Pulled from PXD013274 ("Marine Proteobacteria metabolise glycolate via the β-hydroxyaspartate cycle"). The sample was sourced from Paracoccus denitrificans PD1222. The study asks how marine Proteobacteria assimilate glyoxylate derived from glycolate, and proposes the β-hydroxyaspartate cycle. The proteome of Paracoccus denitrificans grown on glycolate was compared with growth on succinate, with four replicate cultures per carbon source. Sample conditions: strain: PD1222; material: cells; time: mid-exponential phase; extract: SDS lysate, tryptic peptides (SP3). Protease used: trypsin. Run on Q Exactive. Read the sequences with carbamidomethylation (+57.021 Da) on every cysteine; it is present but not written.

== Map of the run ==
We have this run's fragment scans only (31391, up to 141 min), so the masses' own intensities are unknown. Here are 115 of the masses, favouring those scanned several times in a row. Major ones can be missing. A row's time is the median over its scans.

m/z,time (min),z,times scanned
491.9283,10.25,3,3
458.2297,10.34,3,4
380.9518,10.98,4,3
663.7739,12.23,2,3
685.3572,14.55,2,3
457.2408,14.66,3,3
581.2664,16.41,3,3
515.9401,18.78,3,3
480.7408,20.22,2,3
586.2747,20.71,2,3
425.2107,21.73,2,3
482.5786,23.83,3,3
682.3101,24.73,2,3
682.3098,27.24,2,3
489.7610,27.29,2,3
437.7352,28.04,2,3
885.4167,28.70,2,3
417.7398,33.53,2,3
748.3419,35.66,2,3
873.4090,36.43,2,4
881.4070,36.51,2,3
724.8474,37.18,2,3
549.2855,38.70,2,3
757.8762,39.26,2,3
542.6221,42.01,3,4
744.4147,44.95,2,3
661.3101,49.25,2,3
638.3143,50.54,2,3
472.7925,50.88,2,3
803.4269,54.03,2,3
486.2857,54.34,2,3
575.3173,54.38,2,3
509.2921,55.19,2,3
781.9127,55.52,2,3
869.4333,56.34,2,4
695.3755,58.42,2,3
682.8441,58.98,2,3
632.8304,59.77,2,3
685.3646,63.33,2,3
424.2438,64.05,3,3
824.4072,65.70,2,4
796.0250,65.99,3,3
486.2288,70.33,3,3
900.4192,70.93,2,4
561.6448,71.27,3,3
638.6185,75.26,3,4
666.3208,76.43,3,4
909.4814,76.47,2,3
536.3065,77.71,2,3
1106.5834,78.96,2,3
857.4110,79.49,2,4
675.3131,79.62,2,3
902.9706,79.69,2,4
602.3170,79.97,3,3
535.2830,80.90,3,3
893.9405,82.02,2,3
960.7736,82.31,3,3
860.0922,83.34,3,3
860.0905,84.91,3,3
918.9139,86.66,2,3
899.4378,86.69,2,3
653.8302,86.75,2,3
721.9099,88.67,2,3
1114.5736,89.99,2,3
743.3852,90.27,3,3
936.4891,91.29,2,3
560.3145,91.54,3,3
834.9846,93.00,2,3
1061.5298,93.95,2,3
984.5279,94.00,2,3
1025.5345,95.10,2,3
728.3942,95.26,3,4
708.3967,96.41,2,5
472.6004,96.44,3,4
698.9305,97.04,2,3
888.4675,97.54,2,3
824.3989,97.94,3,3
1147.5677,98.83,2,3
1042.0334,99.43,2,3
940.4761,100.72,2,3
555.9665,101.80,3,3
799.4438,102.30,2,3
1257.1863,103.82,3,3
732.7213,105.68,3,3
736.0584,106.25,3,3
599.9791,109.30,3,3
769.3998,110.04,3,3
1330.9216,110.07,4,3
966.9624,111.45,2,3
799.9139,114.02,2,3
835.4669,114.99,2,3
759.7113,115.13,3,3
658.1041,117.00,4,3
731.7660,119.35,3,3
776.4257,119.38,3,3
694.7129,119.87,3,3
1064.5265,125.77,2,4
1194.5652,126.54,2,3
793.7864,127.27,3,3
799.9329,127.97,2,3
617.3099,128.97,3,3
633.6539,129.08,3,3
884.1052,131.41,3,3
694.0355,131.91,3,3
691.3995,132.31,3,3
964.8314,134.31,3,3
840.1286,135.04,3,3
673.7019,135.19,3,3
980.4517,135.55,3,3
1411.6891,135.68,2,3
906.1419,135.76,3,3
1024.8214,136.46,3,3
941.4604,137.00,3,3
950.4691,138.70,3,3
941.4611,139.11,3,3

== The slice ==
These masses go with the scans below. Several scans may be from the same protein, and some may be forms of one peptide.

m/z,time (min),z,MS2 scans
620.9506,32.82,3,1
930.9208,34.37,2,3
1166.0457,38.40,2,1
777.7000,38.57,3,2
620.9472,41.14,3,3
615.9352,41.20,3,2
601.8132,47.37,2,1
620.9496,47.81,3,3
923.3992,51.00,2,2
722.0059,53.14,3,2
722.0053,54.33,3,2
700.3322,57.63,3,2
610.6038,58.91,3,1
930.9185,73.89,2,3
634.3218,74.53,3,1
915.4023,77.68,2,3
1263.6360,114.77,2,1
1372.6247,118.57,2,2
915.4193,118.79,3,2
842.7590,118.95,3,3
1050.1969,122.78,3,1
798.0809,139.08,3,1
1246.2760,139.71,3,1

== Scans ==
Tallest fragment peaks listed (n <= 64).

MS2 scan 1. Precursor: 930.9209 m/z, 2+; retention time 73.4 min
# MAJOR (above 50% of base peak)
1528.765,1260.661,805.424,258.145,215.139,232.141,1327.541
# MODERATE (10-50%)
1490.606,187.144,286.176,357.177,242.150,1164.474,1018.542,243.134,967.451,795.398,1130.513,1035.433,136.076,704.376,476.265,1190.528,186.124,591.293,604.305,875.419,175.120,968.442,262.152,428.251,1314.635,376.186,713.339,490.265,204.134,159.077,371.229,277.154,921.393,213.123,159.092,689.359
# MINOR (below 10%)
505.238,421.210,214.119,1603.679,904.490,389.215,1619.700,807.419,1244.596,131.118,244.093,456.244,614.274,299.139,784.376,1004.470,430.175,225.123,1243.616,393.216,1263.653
Best match: TGVIYYENDSDVNESR
Confidence in the match: 99%
Annotation: 175.120 -> y1; 262.152 -> y2; 505.238 -> y4; 604.305 -> y5; 921.393 -> y8; 1035.433 -> y9; 1164.474 -> y10; 1327.541 -> y11; 1490.606 -> y12; 1603.679 -> y13; 159.077 -> b2; 258.145 -> b3; 371.229 -> b4; 136.076 -> immonium Y
Likely also present: LQWDQGEEGEAQTNAGK, 2+, precursor 930.92. Ions: 204.134 -> y2; 242.150 -> b2; 389.215 -> y4; 490.265 -> y5; 689.359 -> y7; 875.419 -> y9; 1004.470 -> y10; 1190.528 -> y12; 1619.700 -> y15

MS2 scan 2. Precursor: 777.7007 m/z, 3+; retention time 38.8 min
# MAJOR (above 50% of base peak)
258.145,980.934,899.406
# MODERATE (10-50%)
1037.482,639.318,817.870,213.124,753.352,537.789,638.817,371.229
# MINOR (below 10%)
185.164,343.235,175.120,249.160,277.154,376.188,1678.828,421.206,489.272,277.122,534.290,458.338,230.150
Against scan 1, this peptide measures about 470.25 Da heavier. The peaks in common include that scan's b3, b4 and y1.
Best match: TGVIYYENDSDVNESRVQSR
Confidence in the match: 90%
Annotation: 175.120 -> y1; 489.272 -> y4; 537.789 -> y9^2; 638.817 -> y11^2; 753.352 -> y13^2; 817.870 -> y14^2; 899.406 -> y15^2; 980.934 -> y16^2; 1037.482 -> y17^2; 258.145 -> b3; 371.229 -> b4; 534.290 -> b5; 230.150 -> a3; 343.235 -> a4; 249.160 -> int(IY-28); 277.154 -> int(IY); 639.318 -> y11^2 M+1

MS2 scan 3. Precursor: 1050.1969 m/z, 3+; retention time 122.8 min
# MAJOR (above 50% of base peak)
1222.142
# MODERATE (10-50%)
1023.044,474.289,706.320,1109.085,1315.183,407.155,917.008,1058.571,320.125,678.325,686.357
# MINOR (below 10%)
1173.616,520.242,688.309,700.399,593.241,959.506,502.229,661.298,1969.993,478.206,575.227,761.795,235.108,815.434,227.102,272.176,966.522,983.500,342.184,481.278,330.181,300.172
Best match: LSFGDWPETAPDAVLAERPLPAEPDWLR
Confidence in the match: 90%
Annotation: 474.289 -> y3; 686.357 -> y5; 983.500 -> y8; 917.008 -> y16^2; 1023.044 -> y18^2; 1058.571 -> y19^2; 1109.085 -> y20^2; 1173.616 -> y21^2; 1222.142 -> y22^2; 1315.183 -> y23^2; 520.242 -> b5; 706.320 -> b6; 330.181 -> b3-18; 502.229 -> b5-18; 688.309 -> b6-18; 678.325 -> a6; 227.102 -> int(PE); 235.108 -> int(SF); 272.176 -> int(WL-28); 300.172 -> int(WL); 320.125 -> int(FGD); 407.155 -> int(SFGD)

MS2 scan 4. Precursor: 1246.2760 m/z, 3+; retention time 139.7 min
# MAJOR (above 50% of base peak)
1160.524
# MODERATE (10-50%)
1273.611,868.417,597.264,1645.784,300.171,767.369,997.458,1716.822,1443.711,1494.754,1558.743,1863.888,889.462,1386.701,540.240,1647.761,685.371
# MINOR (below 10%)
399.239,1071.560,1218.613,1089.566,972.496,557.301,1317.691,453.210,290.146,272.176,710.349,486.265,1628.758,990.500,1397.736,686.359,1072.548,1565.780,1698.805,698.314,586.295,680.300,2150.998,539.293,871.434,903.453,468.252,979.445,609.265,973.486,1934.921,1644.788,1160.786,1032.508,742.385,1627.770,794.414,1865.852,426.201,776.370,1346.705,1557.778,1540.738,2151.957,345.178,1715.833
Best match: LWVSAQGFTVEVGNVDTAFASNGLIYETGLGSYDR
Confidence in the match: 99%
Annotation: 290.146 -> y2; 453.210 -> y3; 540.240 -> y4; 597.264 -> y5; 710.349 -> y6; 767.369 -> y7; 868.417 -> y8; 997.458 -> y9; 1160.524 -> y10; 1273.611 -> y11; 1386.701 -> y12; 1443.711 -> y13; 1557.778 -> y14; 1644.788 -> y15; 1715.833 -> y16; 300.171 -> b2; 399.239 -> b3; 486.265 -> b4; 557.301 -> b5; 685.371 -> b6; 742.385 -> b7; 889.462 -> b8; 990.500 -> b9; 1089.566 -> b10; 1218.613 -> b11; 1317.691 -> b12; 426.201 -> y8-17^2; 979.445 -> y9-18; 1540.738 -> y14-17; 1627.770 -> y15-17; 1698.805 -> y16-17; 468.252 -> b4-18; 539.293 -> b5-18; 871.434 -> b8-18; 972.496 -> b9-18; 973.486 -> b9-17; 1071.560 -> b10-18; 1072.548 -> b10-17; 272.176 -> a2

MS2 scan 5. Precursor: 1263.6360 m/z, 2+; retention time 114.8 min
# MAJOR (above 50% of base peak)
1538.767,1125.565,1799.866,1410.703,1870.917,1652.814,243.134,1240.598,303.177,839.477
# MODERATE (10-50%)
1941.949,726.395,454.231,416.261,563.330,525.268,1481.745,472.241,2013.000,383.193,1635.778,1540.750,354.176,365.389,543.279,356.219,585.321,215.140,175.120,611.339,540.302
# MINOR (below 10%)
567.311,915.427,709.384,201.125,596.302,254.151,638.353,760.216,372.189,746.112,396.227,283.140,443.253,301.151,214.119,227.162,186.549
Best match: LELSAAAAFNGAGIDGNDIYFLGAR
Confidence in the match: 99%
Annotation: 175.120 -> y1; 303.177 -> y3; 416.261 -> y4; 563.330 -> y5; 726.395 -> y6; 839.477 -> y7; 1125.565 -> y10; 1240.598 -> y11; 1410.703 -> y13; 1481.745 -> y14; 1538.767 -> y15; 1652.814 -> y16; 1799.866 -> y17; 1870.917 -> y18; 1941.949 -> y19; 2013.000 -> y20; 243.134 -> b2; 356.219 -> b3; 443.253 -> b4; 585.321 -> b6; 1635.778 -> y16-17; 567.311 -> b6-18; 638.353 -> b7-18; 709.384 -> b8-18; 215.140 -> a2; 201.125 -> int(LS); 214.119 -> int(AAA); 301.151 -> int(SAAA)

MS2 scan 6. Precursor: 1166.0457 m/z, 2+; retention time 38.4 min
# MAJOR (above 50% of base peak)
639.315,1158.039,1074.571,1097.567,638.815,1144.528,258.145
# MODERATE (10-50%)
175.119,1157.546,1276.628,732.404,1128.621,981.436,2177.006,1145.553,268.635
The same neutral mass as scan 2, at another charge and at about the same time. Shared peaks include scan 2's b3, y1 and y11^2.
Best match: TGVIYYENDSDVNESRVQSR
Confidence in the match: 90%
Annotation: 175.119 -> y1; 732.404 -> y6; 1074.571 -> y9; 1276.628 -> y11; 638.815 -> y11^2; 258.145 -> b3; 1157.546 -> precursor-17^2; 639.315 -> y11^2 M+1

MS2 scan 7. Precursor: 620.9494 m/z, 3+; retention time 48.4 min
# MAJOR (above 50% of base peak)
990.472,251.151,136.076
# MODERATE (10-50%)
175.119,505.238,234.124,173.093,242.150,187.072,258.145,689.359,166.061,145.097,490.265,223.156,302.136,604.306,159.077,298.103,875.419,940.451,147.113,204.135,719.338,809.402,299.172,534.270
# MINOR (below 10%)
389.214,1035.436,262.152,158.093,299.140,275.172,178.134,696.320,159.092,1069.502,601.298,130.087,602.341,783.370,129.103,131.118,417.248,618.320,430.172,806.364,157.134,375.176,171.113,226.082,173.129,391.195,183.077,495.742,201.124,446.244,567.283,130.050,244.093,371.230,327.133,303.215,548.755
Same neutral mass as scan 1, at another charge, but 25 min earlier. Shared peaks include that scan's b2, b3, b4, y1, y2, y4, y5 and y9.
Best match: TGVIYYENDSDVNESR
Confidence in the match: 99%
Annotation: 175.119 -> y1; 262.152 -> y2; 391.195 -> y3; 505.238 -> y4; 604.306 -> y5; 719.338 -> y6; 806.364 -> y7; 1035.436 -> y9; 159.077 -> b2; 258.145 -> b3; 371.230 -> b4; 940.451 -> b8; 158.093 -> y1-17; 302.136 -> int(SDV); 136.076 -> immonium Y

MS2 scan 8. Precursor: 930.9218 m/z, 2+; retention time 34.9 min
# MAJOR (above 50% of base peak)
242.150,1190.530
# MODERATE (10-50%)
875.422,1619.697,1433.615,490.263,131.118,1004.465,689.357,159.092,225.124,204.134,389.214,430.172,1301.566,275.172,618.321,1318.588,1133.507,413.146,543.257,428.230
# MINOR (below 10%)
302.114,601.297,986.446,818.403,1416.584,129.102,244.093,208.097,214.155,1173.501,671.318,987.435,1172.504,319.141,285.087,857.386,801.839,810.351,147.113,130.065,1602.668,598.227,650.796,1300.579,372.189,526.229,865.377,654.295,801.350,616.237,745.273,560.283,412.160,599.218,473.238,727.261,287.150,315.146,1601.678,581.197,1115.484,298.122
Best match: LQWDQGEEGEAQTNAGK
Confidence in the match: 99%
Annotation: 147.113 -> y1; 204.134 -> y2; 275.172 -> y3; 389.214 -> y4; 490.263 -> y5; 618.321 -> y6; 689.357 -> y7; 818.403 -> y8; 875.422 -> y9; 1004.465 -> y10; 1133.507 -> y11; 1190.530 -> y12; 1318.588 -> y13; 1433.615 -> y14; 1619.697 -> y15; 810.351 -> y15^2; 242.150 -> b2; 428.230 -> b3; 543.257 -> b4; 671.318 -> b5; 857.386 -> b7; 129.102 -> y1-18; 372.189 -> y4-17; 473.238 -> y5-17; 601.297 -> y6-17; 986.446 -> y10-18; 987.435 -> y10-17; 1173.501 -> y12-17; 1300.579 -> y13-18; 1301.566 -> y13-17; 650.796 -> y13-18^2; 1416.584 -> y14-17; 1601.678 -> y15-18; 1602.668 -> y15-17; 801.350 -> y15-18^2; 801.839 -> y15-17^2; 865.377 -> y16-18^2; 225.124 -> b2-17; 526.229 -> b4-17; 654.295 -> b5-17; 214.155 -> a2; 244.093 -> int(DQ); 287.150 -> int(QW-28); 302.114 -> int(WD); 315.146 -> int(QW); 430.172 -> int(QWD); 159.092 -> immonium W

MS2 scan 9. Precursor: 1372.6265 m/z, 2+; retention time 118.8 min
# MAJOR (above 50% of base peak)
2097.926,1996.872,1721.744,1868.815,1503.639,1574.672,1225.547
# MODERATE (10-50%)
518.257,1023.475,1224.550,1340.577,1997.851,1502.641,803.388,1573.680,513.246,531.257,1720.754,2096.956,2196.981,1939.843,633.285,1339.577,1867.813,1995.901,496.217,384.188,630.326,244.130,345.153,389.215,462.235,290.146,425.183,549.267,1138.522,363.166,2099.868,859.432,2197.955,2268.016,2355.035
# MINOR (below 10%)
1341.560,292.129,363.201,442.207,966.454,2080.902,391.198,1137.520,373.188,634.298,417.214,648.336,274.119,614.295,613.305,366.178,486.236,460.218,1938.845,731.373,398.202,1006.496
Best match: SVGFSAVTGAFFAYDSNGYGIDEVDR
Confidence in the match: 99%
Annotation: 290.146 -> y2; 389.215 -> y3; 518.257 -> y4; 633.285 -> y5; 803.388 -> y7; 966.454 -> y8; 1023.475 -> y9; 1137.520 -> y10; 1224.550 -> y11; 1339.577 -> y12; 1502.641 -> y13; 1573.680 -> y14; 1720.754 -> y15; 1867.813 -> y16; 1938.845 -> y17; 244.130 -> b3; 391.198 -> b4; 549.267 -> b6; 648.336 -> b7; 373.188 -> b4-18; 460.218 -> b5-18; 531.257 -> b6-18; 630.326 -> b7-18; 731.373 -> b8-18; 859.432 -> b10-18; 1006.496 -> b11-18; 363.201 -> a4; 274.119 -> int(GFS-18); 292.129 -> int(GFS); 363.166 -> int(GFSA); 1225.547 -> y11 M+1; 1503.639 -> y13 M+1; 1574.672 -> y14 M+1

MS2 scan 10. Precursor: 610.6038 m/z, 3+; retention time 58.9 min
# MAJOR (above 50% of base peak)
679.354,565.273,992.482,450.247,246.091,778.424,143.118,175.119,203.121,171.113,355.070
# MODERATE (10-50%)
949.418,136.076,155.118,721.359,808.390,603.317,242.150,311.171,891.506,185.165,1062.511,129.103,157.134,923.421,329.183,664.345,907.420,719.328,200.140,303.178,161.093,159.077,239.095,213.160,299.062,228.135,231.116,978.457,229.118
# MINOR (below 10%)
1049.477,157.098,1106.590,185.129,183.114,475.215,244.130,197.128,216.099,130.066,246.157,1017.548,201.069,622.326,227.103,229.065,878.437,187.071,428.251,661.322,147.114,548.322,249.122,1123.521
Best match: MNIDASSSTDSGVDFGAR
Confidence in the match: 99%
Annotation: 175.119 -> y1; 246.157 -> y2; 303.178 -> y3; 450.247 -> y4; 565.273 -> y5; 664.345 -> y6; 721.359 -> y7; 808.390 -> y8; 923.421 -> y9; 246.091 -> b2; 229.065 -> b2-17; 244.130 -> int(SGV)

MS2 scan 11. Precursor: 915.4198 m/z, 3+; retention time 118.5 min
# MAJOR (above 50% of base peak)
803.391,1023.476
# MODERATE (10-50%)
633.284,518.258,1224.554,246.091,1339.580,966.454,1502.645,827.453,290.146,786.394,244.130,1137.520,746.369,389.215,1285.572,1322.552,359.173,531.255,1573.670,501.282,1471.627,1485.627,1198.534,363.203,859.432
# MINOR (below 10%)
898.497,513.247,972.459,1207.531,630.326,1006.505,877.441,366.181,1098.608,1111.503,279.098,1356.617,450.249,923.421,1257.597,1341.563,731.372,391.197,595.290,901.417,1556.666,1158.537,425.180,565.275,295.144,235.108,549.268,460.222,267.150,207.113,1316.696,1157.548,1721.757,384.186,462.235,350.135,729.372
The same neutral mass as scan 9, in a different charge state and at about the same time. Recurring here: scan 9's y7, y8, y9, y10, y11, y12, y13 and y14.
Best match: SVGFSAVTGAFFAYDSNGYGIDEVDR
Confidence in the match: 99%
Annotation: 290.146 -> y2; 389.215 -> y3; 518.258 -> y4; 633.284 -> y5; 746.369 -> y6; 803.391 -> y7; 966.454 -> y8; 1023.476 -> y9; 1137.520 -> y10; 1224.554 -> y11; 1339.580 -> y12; 1502.645 -> y13; 1573.670 -> y14; 244.130 -> b3; 391.197 -> b4; 549.268 -> b6; 877.441 -> b10; 1207.531 -> y11-17; 1322.552 -> y12-17; 1485.627 -> y13-17; 1556.666 -> y14-17; 460.222 -> b5-18; 531.255 -> b6-18; 630.326 -> b7-18; 731.372 -> b8-18; 859.432 -> b10-18; 1006.505 -> b11-18; 363.203 -> a4; 207.113 -> int(FS-28); 235.108 -> int(FS); 267.150 -> int(FF-28); 279.098 -> int(YD); 295.144 -> int(FF); 350.135 -> int(AYD); 366.181 -> int(AFF)

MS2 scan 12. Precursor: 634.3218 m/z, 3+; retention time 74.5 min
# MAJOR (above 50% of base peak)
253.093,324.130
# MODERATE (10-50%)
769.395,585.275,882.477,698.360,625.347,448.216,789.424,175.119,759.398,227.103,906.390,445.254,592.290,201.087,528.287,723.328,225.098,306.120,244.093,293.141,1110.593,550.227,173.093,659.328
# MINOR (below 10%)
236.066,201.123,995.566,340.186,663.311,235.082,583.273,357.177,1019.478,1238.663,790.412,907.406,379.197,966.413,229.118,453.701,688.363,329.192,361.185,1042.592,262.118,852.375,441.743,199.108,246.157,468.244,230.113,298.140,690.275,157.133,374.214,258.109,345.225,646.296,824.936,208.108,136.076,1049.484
Best match: DHAPELQDLLALHSGER
Confidence in the match: 99%
Annotation: 175.119 -> y1; 361.185 -> y3; 448.216 -> y4; 585.275 -> y5; 293.141 -> y5^2; 698.360 -> y6; 769.395 -> y7; 882.477 -> y8; 441.743 -> y8^2; 995.566 -> y9; 1110.593 -> y10; 789.424 -> y14^2; 824.936 -> y15^2; 253.093 -> b2; 324.130 -> b3; 550.227 -> b5; 663.311 -> b6; 906.390 -> b8; 453.701 -> b8^2; 1019.478 -> b9; 235.082 -> b2-18; 306.120 -> b3-18; 225.098 -> a2; 199.108 -> int(PE-28); 201.123 -> int(DL-28); 227.103 -> int(PE); 229.118 -> int(DL); 244.093 -> int(QD); 298.140 -> int(APE); 340.186 -> int(PEL); 357.177 -> int(LQD); 468.244 -> int(PELQ); 583.273 -> int(PELQD)

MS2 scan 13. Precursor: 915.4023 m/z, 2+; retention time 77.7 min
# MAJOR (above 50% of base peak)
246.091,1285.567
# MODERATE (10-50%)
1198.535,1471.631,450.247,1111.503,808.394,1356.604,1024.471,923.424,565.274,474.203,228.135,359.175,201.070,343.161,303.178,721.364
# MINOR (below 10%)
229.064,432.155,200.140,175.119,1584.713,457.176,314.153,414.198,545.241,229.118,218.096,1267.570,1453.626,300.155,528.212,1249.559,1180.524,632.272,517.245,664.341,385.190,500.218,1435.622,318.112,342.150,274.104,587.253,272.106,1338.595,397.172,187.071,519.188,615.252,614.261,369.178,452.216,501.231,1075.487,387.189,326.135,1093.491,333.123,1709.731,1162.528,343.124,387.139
Same neutral mass as scan 10, in a different charge state, but 19 min later. Shared peaks include scan 10's y1, y3, y4, y5, y6, y7, y8 and y9.
Best match: MNIDASSSTDSGVDFGAR
Confidence in the match: 99%
Annotation: 175.119 -> y1; 303.178 -> y3; 450.247 -> y4; 565.274 -> y5; 664.341 -> y6; 721.364 -> y7; 808.394 -> y8; 923.424 -> y9; 1024.471 -> y10; 1111.503 -> y11; 1198.535 -> y12; 1285.567 -> y13; 1356.604 -> y14; 1471.631 -> y15; 1584.713 -> y16; 246.091 -> b2; 359.175 -> b3; 474.203 -> b4; 545.241 -> b5; 632.272 -> b6; 1093.491 -> y11-18; 1180.524 -> y12-18; 1338.595 -> y14-18; 1453.626 -> y15-18; 229.064 -> b2-17; 342.150 -> b3-17; 457.176 -> b4-17; 528.212 -> b5-17; 614.261 -> b6-18; 218.096 -> a2; 517.245 -> a5; 187.071 -> int(DA); 200.140 -> int(NI-28); 228.135 -> int(NI); 229.118 -> int(ID); 274.104 -> int(DAS); 300.155 -> int(IDA); 343.161 -> int(NID); 387.189 -> int(IDAS); 414.198 -> int(NIDA)

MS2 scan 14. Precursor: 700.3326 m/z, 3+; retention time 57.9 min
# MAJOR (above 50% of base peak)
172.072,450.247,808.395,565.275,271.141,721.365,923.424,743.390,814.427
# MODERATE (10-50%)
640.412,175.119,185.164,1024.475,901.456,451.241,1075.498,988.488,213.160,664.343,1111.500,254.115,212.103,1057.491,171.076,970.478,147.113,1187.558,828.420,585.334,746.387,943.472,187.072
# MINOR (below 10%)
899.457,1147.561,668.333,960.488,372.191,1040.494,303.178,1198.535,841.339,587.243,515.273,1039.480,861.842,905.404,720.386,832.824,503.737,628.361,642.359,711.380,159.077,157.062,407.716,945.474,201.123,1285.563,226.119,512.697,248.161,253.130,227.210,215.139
Against scan 13, the neutral mass is about 269.19 Da heavier. Shared peaks include scan 13's y6, y7, y8, y9, y10, y11, y12 and y13. Shifted by that mass: that scan's b2 to 515.273 (b4 here), b3 to 628.361 (b5 here), b4 to 743.390 (b6 here), b5 to 814.427 (b7 here), b6 to 901.456 (b8 here).
Best match: LRMNIDASSSTDSGVDFGAR
Confidence in the match: 99%
Annotation: 175.119 -> y1; 303.178 -> y3; 450.247 -> y4; 565.275 -> y5; 664.343 -> y6; 721.365 -> y7; 808.395 -> y8; 923.424 -> y9; 1024.475 -> y10; 1111.500 -> y11; 1198.535 -> y12; 1285.563 -> y13; 201.123 -> b3^2; 515.273 -> b4; 628.361 -> b5; 743.390 -> b6; 814.427 -> b7; 407.716 -> b7^2; 901.456 -> b8; 988.488 -> b9; 905.404 -> y9-18; 503.737 -> y10-18^2; 970.478 -> b9-18; 159.077 -> int(AS); 187.072 -> int(DA)

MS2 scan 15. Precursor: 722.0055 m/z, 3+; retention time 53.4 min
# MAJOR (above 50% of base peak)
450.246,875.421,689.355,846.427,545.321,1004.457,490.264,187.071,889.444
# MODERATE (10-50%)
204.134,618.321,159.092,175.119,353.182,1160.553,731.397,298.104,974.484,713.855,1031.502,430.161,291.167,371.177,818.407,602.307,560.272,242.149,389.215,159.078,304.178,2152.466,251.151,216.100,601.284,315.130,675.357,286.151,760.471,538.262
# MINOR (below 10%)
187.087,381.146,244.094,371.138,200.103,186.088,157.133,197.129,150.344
Against scan 8, this peptide measures about 303.17 Da heavier. The peaks in common include that scan's y2, y4, y5, y6, y7, y8, y9 and y10. Shifted by that mass: scan 8's b2 to 545.321 (b4 here), b3 to 731.397 (b5 here), b4 to 846.427 (b6 here), b5 to 974.484 (b7 here), b7 to 1160.553 (b9 here).
Best match: FRLQWDQGEEGEAQTNAGK
Confidence in the match: 99%
Annotation: 204.134 -> y2; 389.215 -> y4; 490.264 -> y5; 618.321 -> y6; 689.355 -> y7; 818.407 -> y8; 875.421 -> y9; 1004.457 -> y10; 304.178 -> b2; 545.321 -> b4; 731.397 -> b5; 846.427 -> b6; 974.484 -> b7; 1031.502 -> b8; 1160.553 -> b9; 601.284 -> y6-17; 159.078 -> int(GE-28); 186.088 -> int(QG); 187.071 -> int(GE); 200.103 -> int(AQ); 216.100 -> int(TN); 242.149 -> int(LQ); 244.094 -> int(DQ); 315.130 -> int(QGE); 159.092 -> immonium W

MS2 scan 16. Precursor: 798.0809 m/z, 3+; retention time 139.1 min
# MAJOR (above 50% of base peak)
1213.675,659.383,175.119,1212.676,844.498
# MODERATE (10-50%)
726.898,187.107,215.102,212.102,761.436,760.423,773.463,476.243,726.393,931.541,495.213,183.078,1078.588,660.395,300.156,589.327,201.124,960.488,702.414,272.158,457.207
Best match: DVLADAEGGLPGPNELAALLTEAR
Confidence in the match: 90%
Annotation: 175.119 -> y1; 476.243 -> y4; 589.327 -> y5; 702.414 -> y6; 773.463 -> y7; 844.498 -> y8; 726.393 -> y14^2; 215.102 -> b2; 187.107 -> a2; 300.156 -> int(LAD); 726.898 -> y14^2 M+1

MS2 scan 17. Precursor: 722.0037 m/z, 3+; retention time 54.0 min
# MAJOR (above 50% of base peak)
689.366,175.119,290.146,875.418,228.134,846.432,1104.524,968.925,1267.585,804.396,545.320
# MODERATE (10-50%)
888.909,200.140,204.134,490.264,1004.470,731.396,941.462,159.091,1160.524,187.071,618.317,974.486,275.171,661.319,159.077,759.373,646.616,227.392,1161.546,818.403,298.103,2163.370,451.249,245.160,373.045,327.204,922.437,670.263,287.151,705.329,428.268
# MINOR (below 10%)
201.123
Same precursor as scan 15. Shared peaks include that scan's b7, y2, y5, y6, y7, y8, y9 and y10.
Best match: FRLQWDQGEEGEAQTNAGK
Confidence in the match: 99%
Annotation: 204.134 -> y2; 275.171 -> y3; 490.264 -> y5; 618.317 -> y6; 689.366 -> y7; 818.403 -> y8; 875.418 -> y9; 1004.470 -> y10; 545.320 -> b4; 731.396 -> b5; 846.432 -> b6; 974.486 -> b7; 287.151 -> b2-17; 159.091 -> immonium W

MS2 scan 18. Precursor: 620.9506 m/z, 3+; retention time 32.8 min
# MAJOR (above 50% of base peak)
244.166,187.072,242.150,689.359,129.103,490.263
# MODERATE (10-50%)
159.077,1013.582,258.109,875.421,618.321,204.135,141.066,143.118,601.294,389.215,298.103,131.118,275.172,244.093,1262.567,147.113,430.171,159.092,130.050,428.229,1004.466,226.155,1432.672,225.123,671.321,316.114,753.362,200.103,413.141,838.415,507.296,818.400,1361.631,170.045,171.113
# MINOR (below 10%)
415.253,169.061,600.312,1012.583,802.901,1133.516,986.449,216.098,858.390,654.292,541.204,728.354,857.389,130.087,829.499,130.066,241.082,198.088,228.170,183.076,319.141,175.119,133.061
The same neutral mass as scan 8, in a different charge state, but 2 min earlier. Shared peaks include that scan's y4, y5, y6, y7, y8, y9, y10 and y11.
Best match: LQWDQGEEGEAQTNAGK
Confidence in the match: 99%
Annotation: 147.113 -> y1; 204.135 -> y2; 275.172 -> y3; 389.215 -> y4; 490.263 -> y5; 618.321 -> y6; 689.359 -> y7; 818.400 -> y8; 875.421 -> y9; 1004.466 -> y10; 1133.516 -> y11; 242.150 -> b2; 428.229 -> b3; 671.321 -> b5; 129.103 -> y1-18; 130.087 -> y1-17; 600.312 -> y6-18; 601.294 -> y6-17; 858.390 -> y9-17; 986.449 -> y10-18; 225.123 -> b2-17; 654.292 -> b5-17; 258.109 -> int(GEA); 298.103 -> int(GEE-18); 316.114 -> int(GEE); 430.171 -> int(QWD); 159.092 -> immonium W

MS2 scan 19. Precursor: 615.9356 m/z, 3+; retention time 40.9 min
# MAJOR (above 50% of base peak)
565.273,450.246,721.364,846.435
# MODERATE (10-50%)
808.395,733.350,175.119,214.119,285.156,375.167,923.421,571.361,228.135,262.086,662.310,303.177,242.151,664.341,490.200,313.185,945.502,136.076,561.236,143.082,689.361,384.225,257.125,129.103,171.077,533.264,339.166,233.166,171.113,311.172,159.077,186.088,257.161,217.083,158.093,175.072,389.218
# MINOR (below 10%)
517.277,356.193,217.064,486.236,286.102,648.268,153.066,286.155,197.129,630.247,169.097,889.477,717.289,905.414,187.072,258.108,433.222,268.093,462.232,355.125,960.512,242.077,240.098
Relative to scan 13, this peptide measures about 15.99 Da heavier. Shared peaks include that scan's y1, y3, y4, y5, y6, y7, y8 and y9. Shifted by that mass: scan 13's b2 to 262.086, b3 to 375.167, b4 to 490.200, b5 to 561.236, b6 to 648.268.
Best match: M(ox)NIDASSSTDSGVDFGAR
Confidence in the match: 99%
Annotation: 175.119 -> y1; 303.177 -> y3; 450.246 -> y4; 565.273 -> y5; 664.341 -> y6; 721.364 -> y7; 808.395 -> y8; 923.421 -> y9; 262.086 -> b2; 375.167 -> b3; 490.200 -> b4; 561.236 -> b5; 648.268 -> b6; 158.093 -> y1-17; 286.155 -> y3-17; 433.222 -> y4-17; 905.414 -> y9-18; 311.172 -> b3-64; 717.289 -> b7-18; 159.077 -> int(AS); 175.072 -> int(SS); 187.072 -> int(DA); 217.083 -> int(TD); 228.135 -> int(NI)
Likely also present: AAAAVLAEASAER, 2+, precursor 615.33. Ions: 143.082 -> b2; 214.119 -> b3; 285.156 -> b4; 384.225 -> b5; 462.232 -> y4; 662.310 -> y6; 733.350 -> y7; 846.435 -> y8; 945.502 -> y9

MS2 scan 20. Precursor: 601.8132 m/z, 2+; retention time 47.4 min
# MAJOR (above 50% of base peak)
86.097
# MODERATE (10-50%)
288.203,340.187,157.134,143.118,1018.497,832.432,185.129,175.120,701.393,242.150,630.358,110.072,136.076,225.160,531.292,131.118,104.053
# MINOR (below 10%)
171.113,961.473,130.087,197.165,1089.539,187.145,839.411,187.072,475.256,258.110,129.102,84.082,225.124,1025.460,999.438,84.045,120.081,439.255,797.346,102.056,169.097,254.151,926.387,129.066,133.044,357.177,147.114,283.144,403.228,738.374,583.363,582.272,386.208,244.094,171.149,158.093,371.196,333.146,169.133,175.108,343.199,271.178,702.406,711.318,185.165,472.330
Best match: LAGEMAVQDIR
Confidence in the match: 99%
Annotation: 175.120 -> y1; 288.203 -> y2; 403.228 -> y3; 531.292 -> y4; 630.358 -> y5; 701.393 -> y6; 832.432 -> y7; 961.473 -> y8; 1018.497 -> y9; 1089.539 -> y10; 185.129 -> b2; 242.150 -> b3; 371.196 -> b4; 158.093 -> y1-17; 271.178 -> y2-17; 386.208 -> y3-17; 157.134 -> a2; 343.199 -> a4; 129.066 -> int(AG); 143.118 -> int(AV-28); 171.113 -> int(AV); 187.072 -> int(GE); 244.094 -> int(QD); 258.110 -> int(AGE); 357.177 -> int(QDI); 84.045 -> immonium E-18; 86.097 -> immonium L/I; 102.056 -> immonium E; 104.053 -> immonium M

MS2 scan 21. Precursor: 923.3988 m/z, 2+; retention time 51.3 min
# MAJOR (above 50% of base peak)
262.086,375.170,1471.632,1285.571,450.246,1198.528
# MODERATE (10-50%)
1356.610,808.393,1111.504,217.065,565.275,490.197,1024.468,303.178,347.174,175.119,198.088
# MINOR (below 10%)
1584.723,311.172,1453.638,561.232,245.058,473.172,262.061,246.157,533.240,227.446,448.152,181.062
Same neutral mass as scan 19, at another charge, but 10 min later. Shared peaks include scan 19's b3, b4, b5, y1, y3, y4, y5 and y8.
Best match: M(ox)NIDASSSTDSGVDFGAR
Confidence in the match: 99%
Annotation: 175.119 -> y1; 246.157 -> y2; 303.178 -> y3; 450.246 -> y4; 565.275 -> y5; 808.393 -> y8; 1024.468 -> y10; 1111.504 -> y11; 1198.528 -> y12; 1285.571 -> y13; 1356.610 -> y14; 1471.632 -> y15; 1584.723 -> y16; 262.086 -> b2; 375.170 -> b3; 490.197 -> b4; 561.232 -> b5; 1453.638 -> y15-18; 198.088 -> b2-64; 245.058 -> b2-17; 311.172 -> b3-64; 473.172 -> b4-17; 347.174 -> a3; 533.240 -> a5

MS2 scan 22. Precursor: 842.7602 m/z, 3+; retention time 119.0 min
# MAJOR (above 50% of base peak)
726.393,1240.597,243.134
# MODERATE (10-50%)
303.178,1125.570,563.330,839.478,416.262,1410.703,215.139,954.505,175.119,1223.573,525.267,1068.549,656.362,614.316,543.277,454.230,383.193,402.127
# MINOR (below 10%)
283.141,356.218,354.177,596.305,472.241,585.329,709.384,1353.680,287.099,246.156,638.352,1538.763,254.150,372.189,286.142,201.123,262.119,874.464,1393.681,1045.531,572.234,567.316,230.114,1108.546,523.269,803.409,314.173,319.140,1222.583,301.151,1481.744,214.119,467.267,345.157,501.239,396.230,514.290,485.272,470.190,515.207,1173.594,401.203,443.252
The same neutral mass as scan 5, at another charge, but 4 min later. The peaks in common include scan 5's y5, y6, y7, y10, y11, y13, y14 and y15.
Best match: LELSAAAAFNGAGIDGNDIYFLGAR
Confidence in the match: 99%
Annotation: 175.119 -> y1; 246.156 -> y2; 303.178 -> y3; 416.262 -> y4; 563.330 -> y5; 726.393 -> y6; 839.478 -> y7; 954.505 -> y8; 1068.549 -> y9; 1125.570 -> y10; 1240.597 -> y11; 1353.680 -> y12; 1410.703 -> y13; 1481.744 -> y14; 1538.763 -> y15; 243.134 -> b2; 356.218 -> b3; 443.252 -> b4; 514.290 -> b5; 585.329 -> b6; 656.362 -> b7; 874.464 -> b9; 1045.531 -> b11; 1173.594 -> b13; 1108.546 -> y10-17; 1222.583 -> y11-18; 1223.573 -> y11-17; 1393.681 -> y13-17; 567.316 -> b6-18; 638.352 -> b7-18; 709.384 -> b8-18; 215.139 -> a2; 201.123 -> int(LS); 214.119 -> int(AAA); 230.114 -> int(SAA); 262.119 -> int(FN); 286.142 -> int(GID); 287.099 -> int(DGN); 301.151 -> int(SAAA); 319.140 -> int(FNG); 401.203 -> int(ELSA); 402.127 -> int(DGND)

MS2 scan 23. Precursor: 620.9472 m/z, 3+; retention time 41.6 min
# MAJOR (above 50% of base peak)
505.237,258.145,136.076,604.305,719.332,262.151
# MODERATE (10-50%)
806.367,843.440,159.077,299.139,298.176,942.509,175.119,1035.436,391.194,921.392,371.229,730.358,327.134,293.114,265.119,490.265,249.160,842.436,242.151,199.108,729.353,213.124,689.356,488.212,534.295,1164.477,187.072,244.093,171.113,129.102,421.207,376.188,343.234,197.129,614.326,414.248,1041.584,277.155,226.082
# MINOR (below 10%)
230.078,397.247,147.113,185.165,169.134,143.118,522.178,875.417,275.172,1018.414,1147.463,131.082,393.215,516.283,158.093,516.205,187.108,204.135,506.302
The same precursor as scan 7, but 7 min earlier. Shared peaks include scan 7's y1, y2, y3, y4, y5, y6, y7 and y9.
Best match: TGVIYYENDSDVNESR
Confidence in the match: 99%
Annotation: 175.119 -> y1; 262.151 -> y2; 391.194 -> y3; 505.237 -> y4; 604.305 -> y5; 719.332 -> y6; 806.367 -> y7; 921.392 -> y8; 1035.436 -> y9; 1164.477 -> y10; 159.077 -> b2; 258.145 -> b3; 371.229 -> b4; 534.295 -> b5; 158.093 -> y1-17; 488.212 -> y4-17; 1018.414 -> y9-17; 516.283 -> b5-18; 131.082 -> a2; 343.234 -> a4; 506.302 -> a5; 226.082 -> int(EN-18); 230.078 -> int(ND); 244.093 -> int(EN); 249.160 -> int(IY-28); 265.119 -> int(YE-28); 277.155 -> int(IY); 293.114 -> int(YE); 299.139 -> int(YY-28); 327.134 -> int(YY); 136.076 -> immonium Y

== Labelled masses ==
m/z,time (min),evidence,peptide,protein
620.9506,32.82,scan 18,LQWDQGEEGEAQTNAGK,porG
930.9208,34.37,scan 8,LQWDQGEEGEAQTNAGK,porG
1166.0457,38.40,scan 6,TGVIYYENDSDVNESRVQSR,porG
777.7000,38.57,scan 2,TGVIYYENDSDVNESRVQSR,porG
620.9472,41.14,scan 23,TGVIYYENDSDVNESR,porG
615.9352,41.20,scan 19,M(ox)NIDASSSTDSGVDFGAR,porG
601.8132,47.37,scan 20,LAGEMAVQDIR,DNA 3'-5' helicase (A1B5T4)
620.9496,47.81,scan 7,TGVIYYENDSDVNESR,porG
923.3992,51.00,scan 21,M(ox)NIDASSSTDSGVDFGAR,porG
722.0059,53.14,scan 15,FRLQWDQGEEGEAQTNAGK,porG
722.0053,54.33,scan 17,FRLQWDQGEEGEAQTNAGK,porG
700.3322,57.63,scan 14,LRMNIDASSSTDSGVDFGAR,porG
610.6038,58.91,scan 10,MNIDASSSTDSGVDFGAR,porG
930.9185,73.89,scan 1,TGVIYYENDSDVNESR,porG
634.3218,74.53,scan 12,DHAPELQDLLALHSGER,DNA 3'-5' helicase (A1B5T4)
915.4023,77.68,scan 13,MNIDASSSTDSGVDFGAR,porG
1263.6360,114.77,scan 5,LELSAAAAFNGAGIDGNDIYFLGAR,porG
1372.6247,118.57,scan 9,SVGFSAVTGAFFAYDSNGYGIDEVDR,porG
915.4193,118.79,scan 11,SVGFSAVTGAFFAYDSNGYGIDEVDR,porG
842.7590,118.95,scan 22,LELSAAAAFNGAGIDGNDIYFLGAR,porG
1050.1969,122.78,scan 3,LSFGDWPETAPDAVLAERPLPAEPDWLR,DNA 3'-5' helicase (A1B5T4)
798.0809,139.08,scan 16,DVLADAEGGLPGPNELAALLTEAR,DNA 3'-5' helicase (A1B5T4)
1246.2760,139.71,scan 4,LWVSAQGFTVEVGNVDTAFASNGLIYETGLGSYDR,porG

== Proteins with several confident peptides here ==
- Scans 1, 2, 4, 5, 6, 7, 8, 9, 10, 11, 13, 14, 15, 17, 18, 19, 21, 22 and 23: 9 peptides of Porin (porG, P95467). These scans cover residues 30-149 and 195-219 of its 315 residues.
- Scans 3, 12, 16 and 20: 4 peptides of DNA 3'-5' helicase (Pden_2794, A1B5T4). These scans cover residues 162-178, 601-611, 885-912 and 975-998 of its 1124 residues.